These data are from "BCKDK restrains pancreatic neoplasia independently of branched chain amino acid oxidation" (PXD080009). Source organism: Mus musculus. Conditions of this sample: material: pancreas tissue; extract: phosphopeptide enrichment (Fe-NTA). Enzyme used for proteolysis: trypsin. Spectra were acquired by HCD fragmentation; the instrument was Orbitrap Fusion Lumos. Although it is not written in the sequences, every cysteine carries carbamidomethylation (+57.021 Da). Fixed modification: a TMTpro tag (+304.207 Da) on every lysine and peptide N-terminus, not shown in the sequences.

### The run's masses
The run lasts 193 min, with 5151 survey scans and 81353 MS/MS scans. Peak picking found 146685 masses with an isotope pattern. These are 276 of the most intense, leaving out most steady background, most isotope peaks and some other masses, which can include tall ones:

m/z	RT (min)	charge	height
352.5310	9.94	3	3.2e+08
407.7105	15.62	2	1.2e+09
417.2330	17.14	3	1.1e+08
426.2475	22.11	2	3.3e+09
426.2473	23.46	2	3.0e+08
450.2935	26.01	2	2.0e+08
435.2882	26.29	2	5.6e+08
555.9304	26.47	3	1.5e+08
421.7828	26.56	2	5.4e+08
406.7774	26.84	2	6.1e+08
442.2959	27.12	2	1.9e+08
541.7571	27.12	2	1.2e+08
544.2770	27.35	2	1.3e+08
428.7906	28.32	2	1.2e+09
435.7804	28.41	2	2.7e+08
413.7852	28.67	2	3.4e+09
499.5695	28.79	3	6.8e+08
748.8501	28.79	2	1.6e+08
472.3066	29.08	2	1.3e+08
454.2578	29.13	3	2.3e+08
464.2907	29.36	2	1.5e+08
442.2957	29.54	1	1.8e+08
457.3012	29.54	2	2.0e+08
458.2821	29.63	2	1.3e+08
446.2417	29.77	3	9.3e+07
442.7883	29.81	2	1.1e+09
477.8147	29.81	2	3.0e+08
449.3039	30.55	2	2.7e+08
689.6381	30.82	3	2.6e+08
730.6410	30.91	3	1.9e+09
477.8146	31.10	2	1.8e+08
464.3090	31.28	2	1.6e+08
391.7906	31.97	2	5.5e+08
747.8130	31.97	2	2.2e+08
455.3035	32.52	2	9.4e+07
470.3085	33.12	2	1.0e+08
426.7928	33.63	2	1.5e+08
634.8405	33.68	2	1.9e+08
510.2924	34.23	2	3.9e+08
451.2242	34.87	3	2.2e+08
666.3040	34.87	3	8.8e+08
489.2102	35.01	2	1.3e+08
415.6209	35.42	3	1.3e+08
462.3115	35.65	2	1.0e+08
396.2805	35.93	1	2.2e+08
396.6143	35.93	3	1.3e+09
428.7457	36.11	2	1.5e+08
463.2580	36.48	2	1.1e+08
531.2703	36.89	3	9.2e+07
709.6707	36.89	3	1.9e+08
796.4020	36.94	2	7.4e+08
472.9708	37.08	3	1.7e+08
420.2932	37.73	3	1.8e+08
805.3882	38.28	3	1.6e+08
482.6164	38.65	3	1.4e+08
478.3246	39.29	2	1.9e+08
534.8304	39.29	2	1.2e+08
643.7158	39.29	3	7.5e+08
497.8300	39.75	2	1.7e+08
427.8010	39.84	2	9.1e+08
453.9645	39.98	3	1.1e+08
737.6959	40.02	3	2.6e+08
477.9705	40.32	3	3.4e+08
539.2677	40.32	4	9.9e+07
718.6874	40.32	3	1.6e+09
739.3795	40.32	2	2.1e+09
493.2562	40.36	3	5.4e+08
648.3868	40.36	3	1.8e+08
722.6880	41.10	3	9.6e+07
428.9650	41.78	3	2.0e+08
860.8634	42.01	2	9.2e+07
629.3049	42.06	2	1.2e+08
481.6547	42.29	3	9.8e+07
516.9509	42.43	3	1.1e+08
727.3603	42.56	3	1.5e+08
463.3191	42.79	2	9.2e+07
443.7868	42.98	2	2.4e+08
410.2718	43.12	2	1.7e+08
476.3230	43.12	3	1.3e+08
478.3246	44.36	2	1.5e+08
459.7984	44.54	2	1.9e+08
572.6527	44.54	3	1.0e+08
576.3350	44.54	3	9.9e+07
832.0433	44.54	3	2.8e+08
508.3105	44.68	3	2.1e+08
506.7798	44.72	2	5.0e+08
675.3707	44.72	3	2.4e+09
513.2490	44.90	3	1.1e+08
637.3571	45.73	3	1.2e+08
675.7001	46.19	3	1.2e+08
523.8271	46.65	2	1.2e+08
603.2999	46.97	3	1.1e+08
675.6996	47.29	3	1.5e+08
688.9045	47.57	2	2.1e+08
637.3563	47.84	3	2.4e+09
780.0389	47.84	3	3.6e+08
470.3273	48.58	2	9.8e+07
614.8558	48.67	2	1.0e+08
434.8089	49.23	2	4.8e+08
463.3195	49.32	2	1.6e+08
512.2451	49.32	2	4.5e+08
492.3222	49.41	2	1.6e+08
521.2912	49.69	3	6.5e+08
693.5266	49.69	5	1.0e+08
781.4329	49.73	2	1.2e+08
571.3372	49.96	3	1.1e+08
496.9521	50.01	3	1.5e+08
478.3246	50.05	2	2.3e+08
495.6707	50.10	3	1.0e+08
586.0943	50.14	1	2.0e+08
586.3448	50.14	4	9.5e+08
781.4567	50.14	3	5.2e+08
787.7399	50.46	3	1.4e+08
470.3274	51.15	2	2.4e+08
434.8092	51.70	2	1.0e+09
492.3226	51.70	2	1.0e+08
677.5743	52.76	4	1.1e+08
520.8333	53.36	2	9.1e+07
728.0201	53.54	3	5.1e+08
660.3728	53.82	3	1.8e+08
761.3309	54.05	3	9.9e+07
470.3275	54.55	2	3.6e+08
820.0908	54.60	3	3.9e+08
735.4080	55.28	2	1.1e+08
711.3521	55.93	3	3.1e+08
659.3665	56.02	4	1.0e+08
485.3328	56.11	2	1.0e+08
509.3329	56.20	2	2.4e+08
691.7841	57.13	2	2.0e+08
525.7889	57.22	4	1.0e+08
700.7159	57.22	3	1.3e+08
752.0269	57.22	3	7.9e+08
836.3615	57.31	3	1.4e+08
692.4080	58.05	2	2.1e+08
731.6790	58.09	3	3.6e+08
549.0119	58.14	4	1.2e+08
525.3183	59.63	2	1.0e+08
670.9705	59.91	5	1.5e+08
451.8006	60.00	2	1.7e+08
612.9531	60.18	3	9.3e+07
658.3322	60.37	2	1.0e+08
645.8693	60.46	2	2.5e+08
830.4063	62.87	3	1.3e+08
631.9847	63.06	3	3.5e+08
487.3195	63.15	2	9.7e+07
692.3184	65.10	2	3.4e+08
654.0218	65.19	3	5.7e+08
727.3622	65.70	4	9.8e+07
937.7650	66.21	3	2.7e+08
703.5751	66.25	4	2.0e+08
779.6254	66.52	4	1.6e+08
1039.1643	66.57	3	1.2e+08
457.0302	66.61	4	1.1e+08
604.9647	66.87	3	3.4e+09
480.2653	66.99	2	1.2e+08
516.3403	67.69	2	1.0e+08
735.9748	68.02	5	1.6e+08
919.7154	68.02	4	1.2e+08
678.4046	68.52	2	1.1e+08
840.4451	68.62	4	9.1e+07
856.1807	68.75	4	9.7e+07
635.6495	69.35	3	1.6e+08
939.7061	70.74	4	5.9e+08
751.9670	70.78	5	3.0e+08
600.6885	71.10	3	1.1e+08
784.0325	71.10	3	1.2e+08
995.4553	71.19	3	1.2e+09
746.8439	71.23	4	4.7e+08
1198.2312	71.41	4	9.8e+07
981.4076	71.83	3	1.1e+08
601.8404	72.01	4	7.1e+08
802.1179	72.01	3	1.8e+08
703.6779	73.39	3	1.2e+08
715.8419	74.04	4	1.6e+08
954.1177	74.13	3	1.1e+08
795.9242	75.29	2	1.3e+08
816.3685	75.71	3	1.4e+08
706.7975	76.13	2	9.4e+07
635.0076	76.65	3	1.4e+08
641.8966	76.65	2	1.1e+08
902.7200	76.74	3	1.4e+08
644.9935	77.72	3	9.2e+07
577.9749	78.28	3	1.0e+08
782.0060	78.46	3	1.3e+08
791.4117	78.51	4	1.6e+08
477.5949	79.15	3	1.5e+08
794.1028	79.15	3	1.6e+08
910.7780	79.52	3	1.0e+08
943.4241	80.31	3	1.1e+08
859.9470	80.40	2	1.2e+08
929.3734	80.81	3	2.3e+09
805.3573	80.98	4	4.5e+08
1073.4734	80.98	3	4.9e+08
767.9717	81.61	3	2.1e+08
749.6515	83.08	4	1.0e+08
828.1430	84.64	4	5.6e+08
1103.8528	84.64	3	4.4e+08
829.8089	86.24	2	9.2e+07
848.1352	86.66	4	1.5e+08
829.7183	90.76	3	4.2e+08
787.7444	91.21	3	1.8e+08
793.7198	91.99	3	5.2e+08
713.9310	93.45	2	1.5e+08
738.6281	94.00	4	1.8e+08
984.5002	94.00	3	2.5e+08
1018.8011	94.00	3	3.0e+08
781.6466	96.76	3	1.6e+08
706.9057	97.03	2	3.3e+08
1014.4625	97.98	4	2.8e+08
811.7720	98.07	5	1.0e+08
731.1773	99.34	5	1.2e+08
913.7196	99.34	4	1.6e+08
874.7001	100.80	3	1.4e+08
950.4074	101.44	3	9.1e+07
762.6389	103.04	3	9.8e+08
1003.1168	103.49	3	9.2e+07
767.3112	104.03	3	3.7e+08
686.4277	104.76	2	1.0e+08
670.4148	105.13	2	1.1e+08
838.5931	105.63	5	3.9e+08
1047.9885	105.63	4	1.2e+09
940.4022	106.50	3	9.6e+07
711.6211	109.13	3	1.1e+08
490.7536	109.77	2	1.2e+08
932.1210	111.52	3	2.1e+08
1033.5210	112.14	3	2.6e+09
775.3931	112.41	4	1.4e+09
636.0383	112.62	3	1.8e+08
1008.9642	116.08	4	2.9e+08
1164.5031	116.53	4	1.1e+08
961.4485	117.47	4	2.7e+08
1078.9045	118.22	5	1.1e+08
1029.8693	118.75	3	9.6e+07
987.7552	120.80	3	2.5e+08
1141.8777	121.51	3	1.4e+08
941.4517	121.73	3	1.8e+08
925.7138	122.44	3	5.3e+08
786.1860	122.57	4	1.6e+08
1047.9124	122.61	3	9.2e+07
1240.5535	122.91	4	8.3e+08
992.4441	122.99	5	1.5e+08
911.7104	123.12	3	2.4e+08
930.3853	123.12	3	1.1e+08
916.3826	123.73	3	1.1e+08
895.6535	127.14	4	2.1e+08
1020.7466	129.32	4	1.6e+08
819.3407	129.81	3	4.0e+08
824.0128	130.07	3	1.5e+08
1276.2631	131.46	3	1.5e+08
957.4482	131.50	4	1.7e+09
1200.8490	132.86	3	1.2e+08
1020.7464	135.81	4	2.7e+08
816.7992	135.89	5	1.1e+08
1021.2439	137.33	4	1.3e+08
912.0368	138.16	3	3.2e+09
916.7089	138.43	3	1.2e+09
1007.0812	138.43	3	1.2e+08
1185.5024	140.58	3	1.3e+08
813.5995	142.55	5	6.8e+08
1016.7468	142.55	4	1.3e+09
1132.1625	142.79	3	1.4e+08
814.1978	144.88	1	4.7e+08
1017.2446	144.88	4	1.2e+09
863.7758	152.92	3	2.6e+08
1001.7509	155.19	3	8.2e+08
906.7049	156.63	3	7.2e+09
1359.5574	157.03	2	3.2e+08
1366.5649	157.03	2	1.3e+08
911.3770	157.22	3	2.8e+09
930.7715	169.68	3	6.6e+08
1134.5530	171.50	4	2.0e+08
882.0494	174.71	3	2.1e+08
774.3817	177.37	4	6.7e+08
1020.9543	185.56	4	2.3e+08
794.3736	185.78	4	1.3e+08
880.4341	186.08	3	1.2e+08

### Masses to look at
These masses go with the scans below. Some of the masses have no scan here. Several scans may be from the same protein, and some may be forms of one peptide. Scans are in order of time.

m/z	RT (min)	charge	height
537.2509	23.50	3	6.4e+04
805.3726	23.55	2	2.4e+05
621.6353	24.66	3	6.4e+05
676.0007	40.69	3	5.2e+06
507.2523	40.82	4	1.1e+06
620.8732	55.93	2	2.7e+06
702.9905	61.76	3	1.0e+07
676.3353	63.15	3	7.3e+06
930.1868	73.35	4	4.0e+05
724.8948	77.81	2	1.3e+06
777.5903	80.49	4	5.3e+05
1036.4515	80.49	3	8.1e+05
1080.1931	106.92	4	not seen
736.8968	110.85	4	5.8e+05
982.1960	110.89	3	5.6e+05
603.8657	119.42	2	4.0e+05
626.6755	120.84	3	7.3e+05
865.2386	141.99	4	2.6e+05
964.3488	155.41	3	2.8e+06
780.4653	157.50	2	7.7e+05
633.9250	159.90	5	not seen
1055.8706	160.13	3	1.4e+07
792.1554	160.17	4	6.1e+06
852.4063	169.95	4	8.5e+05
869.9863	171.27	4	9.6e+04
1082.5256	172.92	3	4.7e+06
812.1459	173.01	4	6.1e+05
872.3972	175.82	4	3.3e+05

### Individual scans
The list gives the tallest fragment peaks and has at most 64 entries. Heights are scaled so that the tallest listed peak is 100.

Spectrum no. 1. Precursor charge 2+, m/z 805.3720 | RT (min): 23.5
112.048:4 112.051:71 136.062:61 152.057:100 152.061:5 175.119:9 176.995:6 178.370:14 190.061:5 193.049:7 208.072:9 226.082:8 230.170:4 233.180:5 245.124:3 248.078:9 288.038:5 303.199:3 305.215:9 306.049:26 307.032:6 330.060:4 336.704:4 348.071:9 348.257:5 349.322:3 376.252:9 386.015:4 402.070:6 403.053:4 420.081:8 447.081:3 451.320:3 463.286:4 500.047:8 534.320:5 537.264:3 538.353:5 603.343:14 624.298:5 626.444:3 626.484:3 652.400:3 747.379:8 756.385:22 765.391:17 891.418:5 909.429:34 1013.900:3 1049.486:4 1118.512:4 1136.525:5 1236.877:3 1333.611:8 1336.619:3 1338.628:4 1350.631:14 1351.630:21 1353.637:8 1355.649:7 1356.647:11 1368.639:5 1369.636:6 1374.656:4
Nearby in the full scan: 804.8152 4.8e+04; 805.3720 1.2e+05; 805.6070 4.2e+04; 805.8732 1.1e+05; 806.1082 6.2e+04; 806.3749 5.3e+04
Matched peaks: 175.119 (y1); 537.264 (y5); 624.298 (y6); 909.429 (y9); 376.252 (b1); 463.286 (b2); 534.320 (b3); 245.124 (y2-17); 891.418 (y9-18); 1049.486 (y11-98); 1136.525 (y12-98); 603.343 (b4-98); 348.257 (a1); 756.385 (prec-98^2); 305.215 (whole tag)
What it could be:
- ASAS(ph)PSTSSTSSR (99%)
From: Phosphatase and actin regulator (Phactr2, Q91VK6)

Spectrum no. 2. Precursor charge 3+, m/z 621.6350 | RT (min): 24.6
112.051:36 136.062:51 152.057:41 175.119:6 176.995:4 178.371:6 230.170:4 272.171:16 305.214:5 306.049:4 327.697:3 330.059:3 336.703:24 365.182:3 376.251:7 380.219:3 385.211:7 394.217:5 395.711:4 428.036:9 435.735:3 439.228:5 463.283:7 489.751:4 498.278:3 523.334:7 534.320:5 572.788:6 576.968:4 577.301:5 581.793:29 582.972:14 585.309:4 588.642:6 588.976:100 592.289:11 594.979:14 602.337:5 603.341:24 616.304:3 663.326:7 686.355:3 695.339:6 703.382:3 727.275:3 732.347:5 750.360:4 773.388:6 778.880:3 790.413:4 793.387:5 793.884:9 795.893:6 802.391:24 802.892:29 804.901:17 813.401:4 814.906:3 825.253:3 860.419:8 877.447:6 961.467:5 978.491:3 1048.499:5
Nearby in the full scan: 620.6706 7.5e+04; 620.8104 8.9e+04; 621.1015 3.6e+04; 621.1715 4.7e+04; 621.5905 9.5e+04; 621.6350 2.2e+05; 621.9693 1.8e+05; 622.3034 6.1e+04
Compared with scan 1, this peptide measures about 253.15 Da heavier. Recurring here: that scan's b1, b2, b3 and y1. Shifted by that mass: that scan's y5 to 790.413 (y7 here), y6 to 877.447 (y8 here).
Matched peaks: 175.119 (y1); 272.171 (y2); 602.337 (y5); 703.382 (y6); 790.413 (y7); 395.711 (y7^2); 877.447 (y8); 439.228 (y8^2); 978.491 (y9); 489.751 (y9^2); 581.793 (y11^2); 376.251 (b1); 463.283 (b2); 534.320 (b3); 498.278 (y4-17); 585.309 (y5-17); 686.355 (y6-17); 773.388 (y7-17); 860.419 (y8-17); 961.467 (y9-17); 1048.499 (y10-17); 572.788 (y11-18^2); 616.304 (y12-98^2); 695.339 (y14-98^2); 603.341 (b4-98); 588.976 (prec-98^3); 305.214 (whole tag)
What it could be:
- ASAS(ph)PSTSSTSSRPR (99%)
From: Phosphatase and actin regulator (Phactr2, Q91VK6)

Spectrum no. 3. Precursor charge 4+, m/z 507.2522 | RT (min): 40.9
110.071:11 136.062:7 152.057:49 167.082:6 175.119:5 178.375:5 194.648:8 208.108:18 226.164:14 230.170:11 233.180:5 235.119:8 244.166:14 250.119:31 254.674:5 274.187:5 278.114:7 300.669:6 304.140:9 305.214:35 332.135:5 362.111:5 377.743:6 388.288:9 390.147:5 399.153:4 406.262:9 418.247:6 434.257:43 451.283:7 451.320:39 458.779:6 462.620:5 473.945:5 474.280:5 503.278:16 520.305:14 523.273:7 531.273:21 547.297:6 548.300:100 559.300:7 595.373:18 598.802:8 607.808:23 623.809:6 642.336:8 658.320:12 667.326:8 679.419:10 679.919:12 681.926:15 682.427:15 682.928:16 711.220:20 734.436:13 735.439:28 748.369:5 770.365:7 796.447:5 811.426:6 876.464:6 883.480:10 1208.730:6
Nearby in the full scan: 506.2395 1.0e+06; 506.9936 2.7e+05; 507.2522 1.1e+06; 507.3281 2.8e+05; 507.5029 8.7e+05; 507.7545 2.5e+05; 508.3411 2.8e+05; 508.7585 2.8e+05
Matched peaks: 451.320 (y1); 226.164 (y1^2); 254.674 (y2^2); 595.373 (y3); 796.447 (y5); 883.480 (y6); 559.300 (y8^2); 434.257 (b1); 548.300 (b2); 642.336 (y10-98^2); 531.273 (b2-17); 811.426 (b5-98); 523.273 (b7-98^2); 623.809 (b9-98^2); 667.326 (b10-98^2); 406.262 (a1); 520.305 (a2); 362.111 (int. PPS(ph)); 110.071 (imm(H)); 305.214 (whole tag)
What it could be:
- ENPPS(ph)PHSNSSGK (99%)
From: Swi5-dependent recombination DNA repair protein 1 homolog (Sfr1, Q8BP27)

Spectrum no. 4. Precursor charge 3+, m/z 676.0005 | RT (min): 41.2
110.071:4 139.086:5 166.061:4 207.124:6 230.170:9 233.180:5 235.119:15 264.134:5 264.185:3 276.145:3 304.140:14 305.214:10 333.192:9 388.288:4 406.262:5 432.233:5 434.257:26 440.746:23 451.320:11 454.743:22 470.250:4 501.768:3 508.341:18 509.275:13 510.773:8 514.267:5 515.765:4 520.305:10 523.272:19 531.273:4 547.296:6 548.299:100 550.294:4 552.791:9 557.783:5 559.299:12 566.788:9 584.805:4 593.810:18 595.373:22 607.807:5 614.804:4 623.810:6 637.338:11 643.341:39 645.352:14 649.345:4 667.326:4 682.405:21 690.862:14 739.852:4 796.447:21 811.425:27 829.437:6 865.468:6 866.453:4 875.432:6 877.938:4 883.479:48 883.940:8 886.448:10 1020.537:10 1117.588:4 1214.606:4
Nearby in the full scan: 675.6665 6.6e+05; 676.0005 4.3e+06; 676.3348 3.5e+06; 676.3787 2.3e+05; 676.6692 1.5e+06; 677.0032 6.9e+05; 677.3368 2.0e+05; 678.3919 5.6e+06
Same neutral mass as scan 3, at another charge and at about the same time. Recurring here: scan 3's b1, b2, y1, y3, y5, y6 and y8^2.
Matched peaks: 451.320 (y1); 508.341 (y2); 595.373 (y3); 682.405 (y4); 796.447 (y5); 883.479 (y6); 1020.537 (y7); 510.773 (y7^2); 1117.588 (y8); 559.299 (y8^2); 739.852 (y11^2); 434.257 (b1); 548.299 (b2); 645.352 (b3); 333.192 (y4-17^2); 865.468 (y6-18); 866.453 (y6-17); 501.768 (y7-18^2); 550.294 (y8-18^2); 593.810 (y9-98^2); 690.862 (y11-98^2); 531.273 (b2-17); 811.425 (b5-98); 523.272 (b7-98^2); 566.788 (b8-98^2); 623.810 (b9-98^2); 667.326 (b10-98^2); 406.262 (a1); 520.305 (a2); 643.341 (prec-98^3); 207.124 (int. PH-28); 235.119 (int. PH); 110.071 (imm(H)); 305.214 (whole tag)
What it could be:
- ENPPS(ph)PHSNSSGK (99%)
From: Swi5-dependent recombination DNA repair protein 1 homolog (Sfr1, Q8BP27)

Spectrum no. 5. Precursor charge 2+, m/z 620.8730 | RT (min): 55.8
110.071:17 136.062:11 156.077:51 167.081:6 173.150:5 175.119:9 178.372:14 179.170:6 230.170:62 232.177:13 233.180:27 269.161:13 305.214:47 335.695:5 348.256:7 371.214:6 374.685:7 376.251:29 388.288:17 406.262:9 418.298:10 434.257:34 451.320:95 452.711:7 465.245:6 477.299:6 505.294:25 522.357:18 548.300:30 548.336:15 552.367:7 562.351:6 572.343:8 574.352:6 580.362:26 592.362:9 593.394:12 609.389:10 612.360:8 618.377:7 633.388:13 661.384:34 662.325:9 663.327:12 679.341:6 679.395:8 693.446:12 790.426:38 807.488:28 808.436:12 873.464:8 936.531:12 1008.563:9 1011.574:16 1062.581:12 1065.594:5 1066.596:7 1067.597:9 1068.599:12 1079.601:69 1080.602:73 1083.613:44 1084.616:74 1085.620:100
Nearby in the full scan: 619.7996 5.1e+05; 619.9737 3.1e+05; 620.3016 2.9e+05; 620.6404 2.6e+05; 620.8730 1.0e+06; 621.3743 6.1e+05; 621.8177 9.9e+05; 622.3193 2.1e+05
Matched peaks: no assignments
What it could be: no reliable match

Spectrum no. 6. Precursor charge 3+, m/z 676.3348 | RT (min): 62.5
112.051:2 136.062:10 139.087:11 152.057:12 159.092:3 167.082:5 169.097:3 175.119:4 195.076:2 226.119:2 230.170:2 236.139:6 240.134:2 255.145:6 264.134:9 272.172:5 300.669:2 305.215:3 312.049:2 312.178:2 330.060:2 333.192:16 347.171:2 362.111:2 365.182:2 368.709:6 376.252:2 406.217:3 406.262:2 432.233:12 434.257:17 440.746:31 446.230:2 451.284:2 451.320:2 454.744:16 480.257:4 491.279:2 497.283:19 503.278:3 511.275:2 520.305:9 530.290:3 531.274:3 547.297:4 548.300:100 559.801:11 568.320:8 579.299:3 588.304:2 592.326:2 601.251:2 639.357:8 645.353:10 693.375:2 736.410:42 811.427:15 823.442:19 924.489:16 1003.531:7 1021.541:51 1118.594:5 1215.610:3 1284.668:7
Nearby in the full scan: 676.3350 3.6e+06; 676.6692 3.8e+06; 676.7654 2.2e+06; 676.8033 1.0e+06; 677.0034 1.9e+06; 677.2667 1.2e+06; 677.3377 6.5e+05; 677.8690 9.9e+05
Matched peaks: 175.119 (y1); 272.172 (y2); 497.283 (y4); 568.320 (y5); 639.357 (y6); 736.410 (y7); 368.709 (y7^2); 823.442 (y8); 924.489 (y9); 1021.541 (y10); 511.275 (y10^2); 1118.594 (y11); 559.801 (y11^2); 434.257 (b1); 548.300 (b2); 645.353 (b3); 255.145 (y2-17); 480.257 (y4-17); 1003.531 (y10-18); 1284.668 (y13-98); 530.290 (b2-18); 531.274 (b2-17); 811.427 (b5-98); 406.262 (a1); 520.305 (a2); 169.097 (int. PA); 226.119 (int. PQ); 240.134 (int. PAA); 362.111 (int. PPS(ph)); 305.215 (whole tag)
What it could be:
- ENPPS(ph)PPTSPAAPQPR (99%)
From: Swi5-dependent recombination DNA repair protein 1 homolog (Sfr1, Q8BP27)

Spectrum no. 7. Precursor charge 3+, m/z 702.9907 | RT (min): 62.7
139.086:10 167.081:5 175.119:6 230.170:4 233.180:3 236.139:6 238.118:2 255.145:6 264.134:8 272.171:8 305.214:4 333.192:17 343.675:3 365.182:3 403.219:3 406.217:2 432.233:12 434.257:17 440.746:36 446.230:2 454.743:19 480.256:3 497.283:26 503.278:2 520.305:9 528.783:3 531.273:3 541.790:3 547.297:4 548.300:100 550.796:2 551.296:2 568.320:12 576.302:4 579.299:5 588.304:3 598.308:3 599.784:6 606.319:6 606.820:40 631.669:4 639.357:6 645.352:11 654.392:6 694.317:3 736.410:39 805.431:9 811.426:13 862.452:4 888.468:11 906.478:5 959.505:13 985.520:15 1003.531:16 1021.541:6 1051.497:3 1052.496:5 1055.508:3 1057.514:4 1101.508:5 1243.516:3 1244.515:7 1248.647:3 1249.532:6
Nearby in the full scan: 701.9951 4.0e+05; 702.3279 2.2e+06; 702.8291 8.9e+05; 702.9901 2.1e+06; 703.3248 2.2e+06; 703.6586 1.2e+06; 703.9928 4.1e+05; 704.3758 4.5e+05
Against scan 6, the neutral mass is about 79.97 Da heavier. The peaks in common include scan 6's b2, b3, y1, y2, y4, y5, y6 and y7. Shifted by that mass, divided by the ion's charge: that scan's y10 to 1101.508, y11^2 to 599.784.
Matched peaks: 175.119 (y1); 272.171 (y2); 497.283 (y4); 568.320 (y5); 639.357 (y6); 736.410 (y7); 1101.508 (y10); 599.784 (y11^2); 434.257 (b1); 548.300 (b2); 645.352 (b3); 255.145 (y2-17); 480.256 (y4-17); 551.296 (y5-17); 805.431 (y8-98); 403.219 (y8-98^2); 906.478 (y9-98); 1003.531 (y10-98); 550.796 (y11-98^2); 531.273 (b2-17); 811.426 (b5-98); 520.305 (a2); 305.214 (whole tag)
What it could be:
- ENPPS(ph)PPTS(ph)PAAPQPR (99%)
From: Swi5-dependent recombination DNA repair protein 1 homolog (Sfr1, Q8BP27)

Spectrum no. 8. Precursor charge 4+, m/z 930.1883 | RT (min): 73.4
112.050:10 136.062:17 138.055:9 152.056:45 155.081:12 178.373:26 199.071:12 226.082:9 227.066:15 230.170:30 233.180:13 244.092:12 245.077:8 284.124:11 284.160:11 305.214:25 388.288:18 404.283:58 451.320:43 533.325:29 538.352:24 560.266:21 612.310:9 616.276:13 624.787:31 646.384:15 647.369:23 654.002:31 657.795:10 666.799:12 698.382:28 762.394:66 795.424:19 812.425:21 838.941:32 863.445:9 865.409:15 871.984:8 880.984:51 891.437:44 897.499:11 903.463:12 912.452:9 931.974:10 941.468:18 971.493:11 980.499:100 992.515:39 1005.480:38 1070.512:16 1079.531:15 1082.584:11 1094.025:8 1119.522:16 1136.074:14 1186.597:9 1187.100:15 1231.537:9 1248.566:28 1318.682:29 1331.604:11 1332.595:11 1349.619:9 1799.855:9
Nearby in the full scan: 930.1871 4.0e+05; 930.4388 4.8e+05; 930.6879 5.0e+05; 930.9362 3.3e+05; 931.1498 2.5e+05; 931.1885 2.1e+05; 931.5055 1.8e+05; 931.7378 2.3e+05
Matched peaks: 451.320 (y1); 538.352 (y2); 698.382 (y3); 812.425 (y4); 941.468 (y5); 1070.512 (y6); 795.424 (y8^2); 838.941 (y9^2); 903.463 (y10^2); 931.974 (y11^2); 980.499 (y12^2); 654.002 (y12^3); 404.283 (b1); 533.325 (b2); 647.369 (b3); 762.394 (b4); 891.437 (b5); 1005.480 (b6); 1119.522 (b7); 1248.566 (b8); 1349.619 (b9); 971.493 (y12-18^2); 1079.531 (y14-98^2); 1136.074 (y15-98^2); 1186.597 (y16-98^2); 1231.537 (b8-17); 1331.604 (b9-18); 1332.595 (b9-17); 863.445 (a5); 155.081 (int. PG); 226.082 (int. EN-18); 227.066 (int. DE-18); 244.092 (int. EN); 245.077 (int. DE); 284.124 (int. EPG); 305.214 (whole tag); 1187.100 (y16-98^2 13C)
What it could be:
- VENDENNETLS(ph)EPGESSKEENCSK (99%)
From: Swi5-dependent recombination DNA repair protein 1 homolog (Sfr1, Q8BP27)

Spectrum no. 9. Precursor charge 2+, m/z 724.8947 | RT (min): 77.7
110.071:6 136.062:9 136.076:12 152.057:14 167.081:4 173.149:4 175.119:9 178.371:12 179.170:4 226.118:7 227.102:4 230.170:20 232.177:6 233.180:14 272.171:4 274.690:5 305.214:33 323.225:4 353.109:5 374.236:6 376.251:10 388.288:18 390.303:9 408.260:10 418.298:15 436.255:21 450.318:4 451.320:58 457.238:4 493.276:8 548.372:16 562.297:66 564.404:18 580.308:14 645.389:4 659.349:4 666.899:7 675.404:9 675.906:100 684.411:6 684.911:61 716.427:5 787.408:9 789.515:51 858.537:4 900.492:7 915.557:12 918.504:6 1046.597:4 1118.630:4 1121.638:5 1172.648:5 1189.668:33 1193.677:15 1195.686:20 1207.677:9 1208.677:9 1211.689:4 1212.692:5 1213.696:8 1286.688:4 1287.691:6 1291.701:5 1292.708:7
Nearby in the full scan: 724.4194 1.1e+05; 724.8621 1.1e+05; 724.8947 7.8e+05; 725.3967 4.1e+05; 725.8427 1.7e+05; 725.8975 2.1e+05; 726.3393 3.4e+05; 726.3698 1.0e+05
Matched peaks: 451.320 (y1); 564.404 (y2); 789.515 (y4); 436.255 (b1); 493.276 (b2); 858.537 (y5-98); 915.557 (y6-98); 562.297 (b3-98); 659.349 (b4-98); 787.408 (b5-98); 900.492 (b6-98); 408.260 (a1); 675.906 (prec-98^2); 226.118 (int. PQ); 305.214 (whole tag)
What it could be:
- MGS(ph)PQLK (99%)
From: Centrosomal protein of 68 kDa (Cep68, Q8C0D9)

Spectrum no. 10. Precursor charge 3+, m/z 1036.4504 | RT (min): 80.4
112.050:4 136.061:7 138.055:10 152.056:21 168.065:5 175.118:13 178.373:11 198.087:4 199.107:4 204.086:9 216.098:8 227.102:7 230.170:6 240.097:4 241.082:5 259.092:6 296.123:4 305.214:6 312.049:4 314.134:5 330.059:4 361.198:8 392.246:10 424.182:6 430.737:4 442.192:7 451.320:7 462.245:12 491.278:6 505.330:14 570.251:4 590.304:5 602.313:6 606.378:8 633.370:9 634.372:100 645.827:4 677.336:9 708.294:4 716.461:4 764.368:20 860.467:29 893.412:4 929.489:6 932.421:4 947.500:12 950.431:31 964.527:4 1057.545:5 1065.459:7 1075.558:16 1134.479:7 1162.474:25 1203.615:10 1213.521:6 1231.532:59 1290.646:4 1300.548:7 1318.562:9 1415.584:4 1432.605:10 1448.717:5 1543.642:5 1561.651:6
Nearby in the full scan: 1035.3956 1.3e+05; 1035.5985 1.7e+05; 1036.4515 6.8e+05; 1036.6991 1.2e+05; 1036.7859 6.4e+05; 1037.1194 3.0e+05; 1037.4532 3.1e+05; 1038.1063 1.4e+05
Matched peaks: 175.118 (y1); 361.198 (y2); 462.245 (y3); 590.304 (y4); 677.336 (y5); 764.368 (y6); 893.412 (y7); 950.431 (y8); 1065.459 (y9); 392.246 (b1); 505.330 (b2); 634.372 (b3); 860.467 (b5); 947.500 (b6); 1075.558 (b7); 1203.615 (b8); 1290.646 (b9); 1448.717 (b11); 932.421 (y8-18); 1134.479 (y10-98); 1231.532 (y11-98); 1318.562 (y12-98); 1432.605 (y13-98); 1561.651 (y14-98); 929.489 (b6-18); 1057.545 (b7-18); 606.378 (a3); 198.087 (int. SQ-18); 199.107 (int. EP-28); 216.098 (int. SQ); 227.102 (int. EP); 296.123 (int. PES-18); 314.134 (int. PES); 442.192 (int. PESQ); 570.251 (int. PESQQ); 305.214 (whole tag)
What it could be:
- SLEPESQQSSAENSPS(ph)DGESSQTWR (98%)
From: Protein HID1 (Hid1, Q8R1F6)

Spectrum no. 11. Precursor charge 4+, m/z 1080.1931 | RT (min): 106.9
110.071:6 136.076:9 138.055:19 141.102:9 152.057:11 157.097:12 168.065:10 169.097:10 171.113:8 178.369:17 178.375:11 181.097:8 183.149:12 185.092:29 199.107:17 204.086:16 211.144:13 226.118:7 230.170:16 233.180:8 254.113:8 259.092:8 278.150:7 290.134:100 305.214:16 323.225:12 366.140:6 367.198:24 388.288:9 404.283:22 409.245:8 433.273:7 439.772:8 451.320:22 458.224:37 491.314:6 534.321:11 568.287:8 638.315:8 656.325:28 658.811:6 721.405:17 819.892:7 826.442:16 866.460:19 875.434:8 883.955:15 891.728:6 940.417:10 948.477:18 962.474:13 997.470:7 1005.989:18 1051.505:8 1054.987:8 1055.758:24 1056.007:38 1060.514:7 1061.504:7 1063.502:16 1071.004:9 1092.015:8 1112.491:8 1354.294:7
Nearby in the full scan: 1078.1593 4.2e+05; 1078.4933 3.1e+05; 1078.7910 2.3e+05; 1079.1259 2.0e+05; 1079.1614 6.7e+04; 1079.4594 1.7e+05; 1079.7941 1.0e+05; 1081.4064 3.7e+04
Matched peaks: 290.134 (y3); 458.224 (y5); 656.325 (y7); 866.460 (y9); 404.283 (b1); 491.314 (b2); 721.405 (b4); 875.434 (b10^2); 997.470 (b12^2); 1054.987 (b13^2); 1112.491 (b14^2); 638.315 (y7-18); 962.474 (b7-98); 826.442 (b10-98^2); 883.955 (b11-98^2); 948.477 (b12-98^2); 1005.989 (b13-98^2); 1063.502 (b14-98^2); 1092.015 (b15-98^2); 141.102 (int. AP-28); 157.097 (int. PS-28); 169.097 (int. AP); 171.113 (int. PT-28); 181.097 (int. PT-18); 183.149 (int. PL-28); 185.092 (int. PS); 199.107 (int. PT); 211.144 (int. PL); 259.092 (int. EE); 367.198 (int. PTPA); 409.245 (int. PLPT); 136.076 (imm(Y)); 305.214 (whole tag)
What it could be:
- VSTEGS(ph)DQEKDEDDGS(ph)ESEEEYS(ph)APLPTPAPSS (25%)
- VSTEGS(ph)DQEKDEDDGS(ph)ES(ph)EEEYSAPLPTPAPSS (25%)
- VSTEGS(ph)DQEKDEDDGSES(ph)EEEYS(ph)APLPTPAPSS (20%)
- VSTEGS(ph)DQEKDEDDGS(ph)ESEEEY(ph)SAPLPTPAPSS (5%)
Localization is not certain.
From: Peptidyl-glycine alpha-amidating monooxygenase (Pam, P97467), if the peptide is right

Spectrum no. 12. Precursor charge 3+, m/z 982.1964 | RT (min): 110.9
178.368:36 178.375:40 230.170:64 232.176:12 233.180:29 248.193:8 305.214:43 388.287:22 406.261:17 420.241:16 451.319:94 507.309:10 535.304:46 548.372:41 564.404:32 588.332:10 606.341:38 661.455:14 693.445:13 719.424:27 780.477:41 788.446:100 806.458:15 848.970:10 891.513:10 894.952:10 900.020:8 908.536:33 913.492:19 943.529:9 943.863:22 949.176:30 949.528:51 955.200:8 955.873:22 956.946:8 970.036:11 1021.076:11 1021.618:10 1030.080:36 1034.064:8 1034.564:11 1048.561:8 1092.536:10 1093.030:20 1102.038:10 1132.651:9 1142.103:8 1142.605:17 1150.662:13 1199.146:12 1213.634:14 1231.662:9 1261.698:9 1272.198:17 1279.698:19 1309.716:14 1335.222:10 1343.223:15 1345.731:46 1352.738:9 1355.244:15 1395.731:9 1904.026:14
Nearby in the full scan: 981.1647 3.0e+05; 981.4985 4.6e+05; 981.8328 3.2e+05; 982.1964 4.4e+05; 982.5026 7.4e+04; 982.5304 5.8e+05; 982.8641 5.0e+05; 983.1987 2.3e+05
Matched peaks: 451.319 (y1); 564.404 (y2); 693.445 (y3); 780.477 (y4); 908.536 (y5); 1021.618 (y6); 1150.662 (y7); 1279.698 (y8); 900.020 (y10^2); 1030.080 (y12^2); 406.261 (b1); 535.304 (b2); 606.341 (b3); 719.424 (b4); 891.513 (y5-17); 1132.651 (y7-18); 1261.698 (y8-18); 1021.076 (y12-18^2); 588.332 (b3-18); 788.446 (b5-98); 1048.561 (b7-98); 848.970 (b10-98^2); 913.492 (b11-98^2); 970.036 (b12-98^2); 1034.064 (b13-98^2); 1142.103 (b15-98^2); 507.309 (a2); 949.528 (prec-98^3); 305.214 (whole tag); 1034.564 (b13-98^2 13C); 1142.605 (b15-98^2 13C)
What it could be:
- TEALS(ph)PYSKEEIQSEIK (98%)
From: Histone-lysine N-methyltransferase 2C (Kmt2c, Q8BRH4)

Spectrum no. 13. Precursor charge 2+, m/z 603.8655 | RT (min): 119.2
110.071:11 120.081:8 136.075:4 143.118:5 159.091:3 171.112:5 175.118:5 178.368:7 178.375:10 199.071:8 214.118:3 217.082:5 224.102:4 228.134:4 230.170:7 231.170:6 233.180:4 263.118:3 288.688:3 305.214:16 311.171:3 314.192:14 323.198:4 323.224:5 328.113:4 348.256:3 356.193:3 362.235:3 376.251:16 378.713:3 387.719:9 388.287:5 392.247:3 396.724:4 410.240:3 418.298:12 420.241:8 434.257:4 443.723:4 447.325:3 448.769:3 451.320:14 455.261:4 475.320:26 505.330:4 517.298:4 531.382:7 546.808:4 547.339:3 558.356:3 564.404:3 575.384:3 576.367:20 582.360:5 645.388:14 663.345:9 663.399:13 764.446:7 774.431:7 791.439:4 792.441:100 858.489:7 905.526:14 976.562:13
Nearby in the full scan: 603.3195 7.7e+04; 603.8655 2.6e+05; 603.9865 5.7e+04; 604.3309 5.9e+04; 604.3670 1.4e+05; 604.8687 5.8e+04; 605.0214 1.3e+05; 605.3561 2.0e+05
Matched peaks: 231.170 (y2); 376.251 (b1); 475.320 (b2); 576.367 (b3); 663.399 (b4); 792.441 (b5); 905.526 (b6); 976.562 (b7); 558.356 (b3-18); 645.388 (b4-18); 774.431 (b5-18); 348.256 (a1); 447.325 (a2); 764.446 (a5); 143.118 (int. AV-28); 171.112 (int. AV); 199.071 (int. SE-18); 217.082 (int. SE); 305.214 (whole tag)
What it could be:
- AVTSEIAVL (99%)
From: Dolichyl-diphosphooligosaccharide--protein glycosyltransferase subunit 1 (Rpn1, Q91YQ5)

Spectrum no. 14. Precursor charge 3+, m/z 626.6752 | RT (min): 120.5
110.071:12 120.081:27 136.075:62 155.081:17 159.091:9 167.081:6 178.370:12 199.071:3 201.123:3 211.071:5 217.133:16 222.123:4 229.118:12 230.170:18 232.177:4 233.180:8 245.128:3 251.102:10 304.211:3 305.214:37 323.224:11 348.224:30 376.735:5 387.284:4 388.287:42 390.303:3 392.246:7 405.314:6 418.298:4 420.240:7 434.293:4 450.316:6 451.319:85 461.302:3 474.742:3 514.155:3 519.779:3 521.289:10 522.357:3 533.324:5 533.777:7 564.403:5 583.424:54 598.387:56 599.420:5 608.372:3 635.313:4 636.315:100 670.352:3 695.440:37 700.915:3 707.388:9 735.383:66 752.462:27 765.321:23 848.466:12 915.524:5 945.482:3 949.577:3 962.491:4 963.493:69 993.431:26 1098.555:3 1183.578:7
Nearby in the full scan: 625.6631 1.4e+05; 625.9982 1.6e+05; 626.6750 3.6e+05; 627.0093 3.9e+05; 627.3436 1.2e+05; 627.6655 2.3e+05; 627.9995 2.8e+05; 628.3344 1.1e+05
Matched peaks: 451.319 (y1); 598.387 (y2); 695.440 (y3); 348.224 (y3^2); 752.462 (y4); 376.735 (y4^2); 915.524 (y5); 392.246 (b1); 521.289 (b2); 636.315 (b3); 735.383 (b4); 848.466 (b5); 963.493 (b6); 1183.578 (b8); 434.293 (y1-17); 945.482 (b6-18); 707.388 (a4); 155.081 (int. GP); 201.123 (int. LD-28); 217.133 (int. PF-28); 229.118 (int. LD); 245.128 (int. PF); 120.081 (imm(F)); 136.075 (imm(Y)); 305.214 (whole tag)
What it could be:
- SEDVLDYGPFK (99%)
From: Dolichyl-diphosphooligosaccharide--protein glycosyltransferase subunit 1 (Rpn1, Q91YQ5)

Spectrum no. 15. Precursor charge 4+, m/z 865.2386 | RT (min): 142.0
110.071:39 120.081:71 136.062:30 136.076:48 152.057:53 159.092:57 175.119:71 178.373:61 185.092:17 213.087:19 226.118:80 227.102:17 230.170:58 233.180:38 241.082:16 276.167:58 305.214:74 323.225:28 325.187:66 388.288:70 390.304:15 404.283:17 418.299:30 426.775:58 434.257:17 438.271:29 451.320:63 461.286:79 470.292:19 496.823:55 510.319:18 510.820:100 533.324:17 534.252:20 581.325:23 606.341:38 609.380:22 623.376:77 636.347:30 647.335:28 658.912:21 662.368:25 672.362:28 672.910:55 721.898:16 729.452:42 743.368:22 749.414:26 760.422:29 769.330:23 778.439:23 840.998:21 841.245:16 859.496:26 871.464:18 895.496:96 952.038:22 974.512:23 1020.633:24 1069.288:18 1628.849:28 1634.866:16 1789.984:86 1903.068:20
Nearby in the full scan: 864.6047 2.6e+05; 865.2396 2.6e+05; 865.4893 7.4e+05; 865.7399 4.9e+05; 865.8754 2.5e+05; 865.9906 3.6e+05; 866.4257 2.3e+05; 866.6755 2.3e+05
Matched peaks: 175.119 (y1); 276.167 (y2); 534.252 (y4); 647.335 (y5); 760.422 (y6); 1789.984 (y12); 895.496 (y12^2); 1903.068 (y13); 952.038 (y13^2); 426.775 (b2^2); 672.362 (b6^2); 721.898 (b7^2); 778.439 (b8^2); 461.286 (b3-98^2); 1020.633 (b4-98); 510.820 (b4-98^2); 623.376 (b6-98^2); 672.910 (b7-98^2); 729.452 (b8-98^2); 325.187 (int. VPQ); 438.271 (int. PQVL); 305.214 (whole tag)
What it could be:
- KDS(ph)VPQVLLPEEEKLIIEETR (99%)
From: Rho guanine nucleotide exchange factor 6 (Arhgef6, Q8K4I3)

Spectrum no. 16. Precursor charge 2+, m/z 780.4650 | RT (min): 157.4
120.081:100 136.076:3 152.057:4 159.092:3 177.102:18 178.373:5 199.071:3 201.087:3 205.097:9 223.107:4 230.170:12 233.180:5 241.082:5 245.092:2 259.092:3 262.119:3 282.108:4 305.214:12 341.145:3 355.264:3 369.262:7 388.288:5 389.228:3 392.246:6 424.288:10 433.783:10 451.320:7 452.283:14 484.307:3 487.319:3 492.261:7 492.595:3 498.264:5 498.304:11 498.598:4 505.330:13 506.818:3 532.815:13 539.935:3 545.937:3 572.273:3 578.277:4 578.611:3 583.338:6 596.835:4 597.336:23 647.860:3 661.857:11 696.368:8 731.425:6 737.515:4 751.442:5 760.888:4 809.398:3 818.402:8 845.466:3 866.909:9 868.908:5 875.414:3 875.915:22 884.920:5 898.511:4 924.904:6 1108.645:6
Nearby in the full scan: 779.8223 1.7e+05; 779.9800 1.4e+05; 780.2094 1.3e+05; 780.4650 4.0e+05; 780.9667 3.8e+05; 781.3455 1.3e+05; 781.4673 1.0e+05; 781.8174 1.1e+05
Matched peaks: 451.320 (y1); 751.442 (y4); 898.511 (y5); 1108.645 (y7); 452.283 (b1); 424.288 (a1); 262.119 (int. FGG); 120.081 (imm(F)); 159.092 (imm(W)); 305.214 (whole tag)
What it could be:
- FPLFGGWK (98%)
From: Dolichyl-diphosphooligosaccharide--protein glycosyltransferase subunit 1 (Rpn1, Q91YQ5)

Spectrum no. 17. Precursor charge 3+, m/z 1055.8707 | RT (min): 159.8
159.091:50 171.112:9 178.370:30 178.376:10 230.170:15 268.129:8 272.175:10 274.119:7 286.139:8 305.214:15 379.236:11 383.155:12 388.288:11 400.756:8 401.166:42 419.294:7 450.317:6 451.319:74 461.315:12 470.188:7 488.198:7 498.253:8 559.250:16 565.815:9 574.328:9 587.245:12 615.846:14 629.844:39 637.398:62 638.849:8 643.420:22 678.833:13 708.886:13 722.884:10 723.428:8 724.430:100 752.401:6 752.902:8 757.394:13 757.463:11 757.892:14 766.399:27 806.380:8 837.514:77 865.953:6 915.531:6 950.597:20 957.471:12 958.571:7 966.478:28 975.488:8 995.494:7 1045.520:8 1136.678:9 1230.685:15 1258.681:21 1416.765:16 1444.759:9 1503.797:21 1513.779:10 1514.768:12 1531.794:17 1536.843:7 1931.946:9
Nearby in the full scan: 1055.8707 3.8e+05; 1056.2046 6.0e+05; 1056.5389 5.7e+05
Matched peaks: 451.319 (y1); 637.398 (y2); 724.430 (y3); 837.514 (y4); 950.597 (y5); 1136.678 (y6); 1536.843 (y10); 461.315 (b1); 678.833 (b10^2); 643.420 (b3-98); 757.463 (b4-98); 379.236 (b4-98^2); 915.531 (b6-98); 995.494 (b6-18); 498.253 (b6-18^2); 565.815 (b9-98^2); 1258.681 (b10-98); 629.844 (b10-98^2); 1444.759 (b11-98); 722.884 (b11-98^2); 1531.794 (b12-98); 766.399 (b12-98^2); 806.380 (b12-18^2); 1931.946 (b16-98); 966.478 (b16-98^2); 268.129 (int. SPT-18); 274.119 (int. WS); 286.139 (int. SPT); 401.166 (int. PTSD); 587.245 (int. PTSDW); 159.091 (imm(W)); 305.214 (whole tag)
What it could be:
- RLS(ph)NASASGQWSPTSDWILSWK (95%)
From: Protein HID1 (Hid1, Q8R1F6)

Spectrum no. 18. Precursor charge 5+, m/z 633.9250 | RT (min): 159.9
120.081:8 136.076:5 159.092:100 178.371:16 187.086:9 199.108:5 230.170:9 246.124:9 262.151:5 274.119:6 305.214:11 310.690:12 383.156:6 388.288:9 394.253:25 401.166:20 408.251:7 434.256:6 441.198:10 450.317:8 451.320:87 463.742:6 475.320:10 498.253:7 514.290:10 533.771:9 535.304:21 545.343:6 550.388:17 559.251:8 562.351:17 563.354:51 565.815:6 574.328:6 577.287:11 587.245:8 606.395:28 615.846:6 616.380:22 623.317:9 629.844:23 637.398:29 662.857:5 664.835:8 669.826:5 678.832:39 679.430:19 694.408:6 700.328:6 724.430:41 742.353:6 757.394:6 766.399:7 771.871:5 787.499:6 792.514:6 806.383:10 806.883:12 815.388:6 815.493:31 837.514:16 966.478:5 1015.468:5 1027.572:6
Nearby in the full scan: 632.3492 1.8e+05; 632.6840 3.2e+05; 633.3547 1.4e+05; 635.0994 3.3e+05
Matched peaks: 451.320 (y1); 637.398 (y2); 724.430 (y3); 837.514 (y4); 678.832 (b10^2); 771.871 (b11^2); 815.388 (b12^2); 1015.468 (b16^2); 310.690 (y2-17^2); 577.287 (b8-18^2); 565.815 (b9-98^2); 629.844 (b10-98^2); 669.826 (b10-18^2); 766.399 (b12-98^2); 806.383 (b12-18^2); 966.478 (b16-98^2); 199.108 (int. PT); 246.124 (int. WS-28); 274.119 (int. WS); 401.166 (int. PTSD); 587.245 (int. PTSDW); 700.328 (int. PTSDWI); 159.092 (imm(W)); 305.214 (whole tag); 806.883 (b12-18^2 13C)
What it could be:
- RLSNASAS(ph)GQWSPTSDWILSWK (35%)
- RLSNAS(ph)ASGQWSPTSDWILSWK (30%)
- RLS(ph)NASASGQWSPTSDWILSWK (20%)
Localization is not certain.
From: Protein HID1 (Hid1, Q8R1F6)

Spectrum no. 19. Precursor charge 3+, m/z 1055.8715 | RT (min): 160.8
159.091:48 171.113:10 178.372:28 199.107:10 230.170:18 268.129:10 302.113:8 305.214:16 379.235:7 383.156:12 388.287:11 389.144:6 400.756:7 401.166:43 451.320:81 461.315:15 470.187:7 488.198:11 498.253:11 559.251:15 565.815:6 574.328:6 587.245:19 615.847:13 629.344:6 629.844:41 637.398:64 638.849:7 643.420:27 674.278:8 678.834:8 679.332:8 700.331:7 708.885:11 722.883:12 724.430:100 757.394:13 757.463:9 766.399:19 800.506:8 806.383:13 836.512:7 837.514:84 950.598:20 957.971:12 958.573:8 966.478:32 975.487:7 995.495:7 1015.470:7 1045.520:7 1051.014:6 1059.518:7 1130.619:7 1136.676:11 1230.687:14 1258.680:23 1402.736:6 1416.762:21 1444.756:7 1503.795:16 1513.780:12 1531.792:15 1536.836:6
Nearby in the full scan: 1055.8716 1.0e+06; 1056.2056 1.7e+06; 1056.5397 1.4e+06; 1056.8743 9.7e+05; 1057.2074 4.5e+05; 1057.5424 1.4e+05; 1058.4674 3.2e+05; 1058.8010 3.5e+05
Same precursor as scan 17. The peaks in common include that scan's b10^2, y1, y2, y3, y4, y5, y6 and y10.
Matched peaks: 451.320 (y1); 637.398 (y2); 724.430 (y3); 837.514 (y4); 950.598 (y5); 1136.676 (y6); 1536.836 (y10); 461.315 (b1); 678.834 (b10^2); 1015.470 (b16^2); 643.420 (b3-98); 757.463 (b4-98); 379.235 (b4-98^2); 995.495 (b6-18); 498.253 (b6-18^2); 1130.619 (b9-98); 565.815 (b9-98^2); 1258.680 (b10-98); 629.844 (b10-98^2); 1444.756 (b11-98); 722.883 (b11-98^2); 1531.792 (b12-98); 766.399 (b12-98^2); 806.383 (b12-18^2); 966.478 (b16-98^2); 1059.518 (b17-98^2); 171.113 (int. PT-28); 199.107 (int. PT); 302.113 (int. DW); 389.144 (int. SDW); 401.166 (int. PTSD); 587.245 (int. PTSDW); 700.331 (int. PTSDWI); 159.091 (imm(W)); 305.214 (whole tag); 679.332 (b10^2 13C)
What it could be:
- RLS(ph)NASASGQWSPTSDWILSWK (95%)
From: Protein HID1 (Hid1, Q8R1F6)

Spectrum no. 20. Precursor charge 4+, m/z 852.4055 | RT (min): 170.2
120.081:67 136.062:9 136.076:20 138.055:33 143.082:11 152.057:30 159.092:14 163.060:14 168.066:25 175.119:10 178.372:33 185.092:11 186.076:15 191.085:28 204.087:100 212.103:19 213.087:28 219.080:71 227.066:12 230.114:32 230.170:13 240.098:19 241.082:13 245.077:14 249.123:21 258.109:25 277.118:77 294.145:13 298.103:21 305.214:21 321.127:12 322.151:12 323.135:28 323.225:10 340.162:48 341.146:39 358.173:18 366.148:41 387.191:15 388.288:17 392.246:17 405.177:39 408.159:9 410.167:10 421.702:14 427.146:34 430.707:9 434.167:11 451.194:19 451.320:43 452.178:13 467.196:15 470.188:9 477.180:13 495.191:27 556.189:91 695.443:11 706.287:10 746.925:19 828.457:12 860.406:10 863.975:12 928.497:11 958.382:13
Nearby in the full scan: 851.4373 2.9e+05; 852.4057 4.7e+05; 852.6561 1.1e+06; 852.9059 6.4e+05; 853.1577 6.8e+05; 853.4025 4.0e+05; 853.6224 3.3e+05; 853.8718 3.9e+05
Matched peaks: 175.119 (y1); 746.925 (y9^2); 828.457 (y10^2); 863.975 (y11^2); 928.497 (y12^2); 392.246 (b1); 958.382 (b6-18); 136.076 (imm(Y)); 159.092 (imm(W)); 305.214 (whole tag)
What it could be:
- SS(ph)SQDSLDESMEAYWTELENIKR (50%)
- SSS(ph)QDSLDESMEAYWTELENIKR (35%)
Localization is not certain.
From: Rho GTPase-activating protein 18 (Arhgap18, Q8K0Q5)

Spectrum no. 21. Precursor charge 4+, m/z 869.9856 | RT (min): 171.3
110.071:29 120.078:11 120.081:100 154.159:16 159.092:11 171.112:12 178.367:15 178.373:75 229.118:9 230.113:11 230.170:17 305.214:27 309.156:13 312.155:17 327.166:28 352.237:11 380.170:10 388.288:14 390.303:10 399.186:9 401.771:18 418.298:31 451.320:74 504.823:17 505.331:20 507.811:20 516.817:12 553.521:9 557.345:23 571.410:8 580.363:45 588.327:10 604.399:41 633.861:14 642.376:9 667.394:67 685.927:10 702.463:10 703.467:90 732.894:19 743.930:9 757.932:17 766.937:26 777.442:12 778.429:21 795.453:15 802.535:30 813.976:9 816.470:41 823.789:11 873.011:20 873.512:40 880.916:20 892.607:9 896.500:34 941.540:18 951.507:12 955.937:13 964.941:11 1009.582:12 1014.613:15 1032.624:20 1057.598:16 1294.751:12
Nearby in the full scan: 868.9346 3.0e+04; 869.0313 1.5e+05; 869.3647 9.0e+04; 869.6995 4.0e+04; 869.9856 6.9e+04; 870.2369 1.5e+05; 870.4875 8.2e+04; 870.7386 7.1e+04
Matched peaks: 451.320 (y1); 580.363 (y2); 667.394 (y3); 795.453 (y4); 896.500 (y5); 1009.582 (y6); 418.298 (b1); 505.331 (b2); 604.399 (b3); 703.467 (b4); 802.535 (b5); 1032.624 (b7); 1294.751 (b9); 766.937 (b11^2); 816.470 (b12^2); 873.011 (b13^2); 941.540 (b14^2); 777.442 (y4-18); 778.429 (y4-17); 1014.613 (b7-18); 757.932 (b11-18^2); 390.303 (a1); 229.118 (int. VE); 230.113 (int. TQ); 309.156 (int. PTQ-18); 327.166 (int. PTQ); 110.071 (imm(H)); 305.214 (whole tag); 873.512 (b13^2 13C)
What it could be:
- ISVVVETVYTHVLHPYPTQITQSEK (99%)
From: Dolichyl-diphosphooligosaccharide--protein glycosyltransferase subunit 1 (Rpn1, Q91YQ5)

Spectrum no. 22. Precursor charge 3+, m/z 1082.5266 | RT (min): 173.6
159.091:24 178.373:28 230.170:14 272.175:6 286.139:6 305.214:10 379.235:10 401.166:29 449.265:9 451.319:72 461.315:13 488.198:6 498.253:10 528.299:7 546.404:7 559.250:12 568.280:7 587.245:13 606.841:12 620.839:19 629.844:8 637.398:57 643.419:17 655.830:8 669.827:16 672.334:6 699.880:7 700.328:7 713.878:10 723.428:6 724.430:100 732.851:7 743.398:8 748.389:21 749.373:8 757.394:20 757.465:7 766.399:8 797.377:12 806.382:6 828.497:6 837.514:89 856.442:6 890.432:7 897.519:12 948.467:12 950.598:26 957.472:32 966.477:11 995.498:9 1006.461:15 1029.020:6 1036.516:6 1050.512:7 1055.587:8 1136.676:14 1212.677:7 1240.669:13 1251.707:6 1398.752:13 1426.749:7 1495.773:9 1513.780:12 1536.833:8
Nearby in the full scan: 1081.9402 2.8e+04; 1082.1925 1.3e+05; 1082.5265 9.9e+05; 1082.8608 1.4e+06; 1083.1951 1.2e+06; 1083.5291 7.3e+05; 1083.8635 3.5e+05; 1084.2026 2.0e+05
Against scan 19, the neutral mass is about 79.97 Da heavier. The peaks in common include that scan's b1, y1, y2, y3, y4, y5, y6 and y10.
Matched peaks: 451.319 (y1); 637.398 (y2); 724.430 (y3); 837.514 (y4); 950.598 (y5); 1136.676 (y6); 1251.707 (y7); 1536.833 (y10); 461.315 (b1); 643.419 (b3-98); 757.465 (b4-98); 379.235 (b4-98^2); 828.497 (b5-98); 995.498 (b6-98); 498.253 (b6-98^2); 669.827 (b10-98^2); 806.382 (b12-98^2); 1006.461 (b16-98^2); 546.404 (a2); 286.139 (int. SPT); 401.166 (int. PTSD); 587.245 (int. PTSDW); 700.328 (int. PTSDWI); 159.091 (imm(W)); 305.214 (whole tag)
What it could be:
- RLS(ph)NAS(ph)ASGQWSPTSDWILSWK (90%)
- RLS(ph)NASASGQWS(ph)PTSDWILSWK (5%)
Localization is not certain.
From: Protein HID1 (Hid1, Q8R1F6)

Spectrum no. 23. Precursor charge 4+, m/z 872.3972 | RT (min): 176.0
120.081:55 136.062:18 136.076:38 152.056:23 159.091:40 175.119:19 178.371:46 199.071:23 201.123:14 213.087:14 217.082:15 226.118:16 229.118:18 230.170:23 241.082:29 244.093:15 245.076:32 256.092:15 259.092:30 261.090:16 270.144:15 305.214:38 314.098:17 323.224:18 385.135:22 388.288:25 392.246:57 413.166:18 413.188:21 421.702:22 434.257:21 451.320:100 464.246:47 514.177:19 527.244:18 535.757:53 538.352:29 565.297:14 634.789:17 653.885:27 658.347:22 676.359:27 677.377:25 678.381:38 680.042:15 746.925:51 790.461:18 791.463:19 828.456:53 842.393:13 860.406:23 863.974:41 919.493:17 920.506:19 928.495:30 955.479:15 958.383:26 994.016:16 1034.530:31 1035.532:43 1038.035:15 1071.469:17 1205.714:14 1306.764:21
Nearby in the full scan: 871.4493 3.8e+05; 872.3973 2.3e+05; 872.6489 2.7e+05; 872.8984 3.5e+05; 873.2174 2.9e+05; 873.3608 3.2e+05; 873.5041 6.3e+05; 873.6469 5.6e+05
Matched peaks: 175.119 (y1); 1205.714 (y7); 1306.764 (y8); 653.885 (y8^2); 746.925 (y9^2); 828.456 (y10^2); 863.974 (y11^2); 928.495 (y12^2); 994.016 (y13^2); 392.246 (b1); 919.493 (y12-18^2); 676.359 (b4-98); 958.383 (b6-98); 1071.469 (b7-98); 136.076 (imm(Y)); 159.091 (imm(W)); 305.214 (whole tag)
What it could be:
- SSS(ph)QDS(ph)LDESMEAYWTELENIKR (55%)
- SS(ph)SQDS(ph)LDESMEAYWTELENIKR (35%)
Localization is not certain.
From: Rho GTPase-activating protein 18 (Arhgap18, Q8K0Q5)

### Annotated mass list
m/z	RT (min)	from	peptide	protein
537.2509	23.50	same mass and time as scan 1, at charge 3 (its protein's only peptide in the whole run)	ASAS(ph)PSTSSTSSR	Phactr2 (rests on one peptide)
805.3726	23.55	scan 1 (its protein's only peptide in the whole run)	ASAS(ph)PSTSSTSSR	Phactr2 (rests on one peptide)
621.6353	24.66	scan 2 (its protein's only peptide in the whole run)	ASAS(ph)PSTSSTSSRPR	Phactr2 (rests on one peptide)
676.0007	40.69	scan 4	ENPPS(ph)PHSNSSGK	Sfr1
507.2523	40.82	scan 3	ENPPS(ph)PHSNSSGK	Sfr1
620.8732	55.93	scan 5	not assigned	-
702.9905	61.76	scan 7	ENPPS(ph)PPTS(ph)PAAPQPR	Sfr1
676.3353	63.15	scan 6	ENPPS(ph)PPTSPAAPQPR	Sfr1
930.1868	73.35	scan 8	VENDENNETLS(ph)EPGESSKEENCSK	Sfr1
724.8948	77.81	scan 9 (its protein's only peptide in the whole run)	MGS(ph)PQLK	Cep68 (rests on one peptide)
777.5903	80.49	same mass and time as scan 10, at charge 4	SLEPESQQSSAENSPS(ph)DGESSQTWR	Hid1
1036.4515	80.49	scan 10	SLEPESQQSSAENSPS(ph)DGESSQTWR	Hid1
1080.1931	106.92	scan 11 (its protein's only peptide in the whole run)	VSTEGS(ph)DQEKDEDDGS(ph)ESEEEYS(ph)APLPTPAPSS (only a guess)	Pam, if the peptide is right (rests on one peptide)
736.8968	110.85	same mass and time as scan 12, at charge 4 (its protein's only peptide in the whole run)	TEALS(ph)PYSKEEIQSEIK	Kmt2c (rests on one peptide)
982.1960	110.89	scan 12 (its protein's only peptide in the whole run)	TEALS(ph)PYSKEEIQSEIK	Kmt2c (rests on one peptide)
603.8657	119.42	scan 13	AVTSEIAVL	Rpn1
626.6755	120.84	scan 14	SEDVLDYGPFK	Rpn1
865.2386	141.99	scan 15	KDS(ph)VPQVLLPEEEKLIIEETR	Arhgef6
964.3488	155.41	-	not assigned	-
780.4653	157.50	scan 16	FPLFGGWK	Rpn1
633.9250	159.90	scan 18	RLSNASAS(ph)GQWSPTSDWILSWK (site uncertain)	Hid1
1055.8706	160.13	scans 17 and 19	RLS(ph)NASASGQWSPTSDWILSWK	Hid1
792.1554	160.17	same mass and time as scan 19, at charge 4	RLS(ph)NASASGQWSPTSDWILSWK	Hid1
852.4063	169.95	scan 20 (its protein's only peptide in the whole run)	SS(ph)SQDSLDESMEAYWTELENIKR (site uncertain)	Arhgap18 (rests on one peptide)
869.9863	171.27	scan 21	ISVVVETVYTHVLHPYPTQITQSEK	Rpn1
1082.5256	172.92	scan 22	RLS(ph)NAS(ph)ASGQWSPTSDWILSWK (site uncertain)	Hid1
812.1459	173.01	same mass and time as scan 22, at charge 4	RLS(ph)NAS(ph)ASGQWSPTSDWILSWK (site uncertain)	Hid1
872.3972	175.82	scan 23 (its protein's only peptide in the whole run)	SSS(ph)QDS(ph)LDESMEAYWTELENIKR (site uncertain)	Arhgap18 (rests on one peptide)

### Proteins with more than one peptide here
- Scans 1 and 2: 2 peptides of Phosphatase and actin regulator (Phactr2, Q91VK6). These scans cover residues 275-289 of its 673 residues.
- Scans 3, 4, 6, 7 and 8: 3 peptides of Swi5-dependent recombination DNA repair protein 1 homolog (Sfr1, Q8BP27). These scans cover residues 63-78, 111-123 and 153-176 of its 319 residues.
- Scans 10, 17, 18, 19 and 22: 2 peptides of Protein HID1 (Hid1, Q8R1F6). These scans cover residues 640-664 and 668-689 of its 788 residues.
- Scans 13, 14, 16 and 21: 4 peptides of Dolichyl-diphosphooligosaccharide--protein glycosyltransferase subunit 1 (Rpn1, Q91YQ5). These scans cover residues 128-152, 195-205, 321-328 and 526-534 of its 608 residues.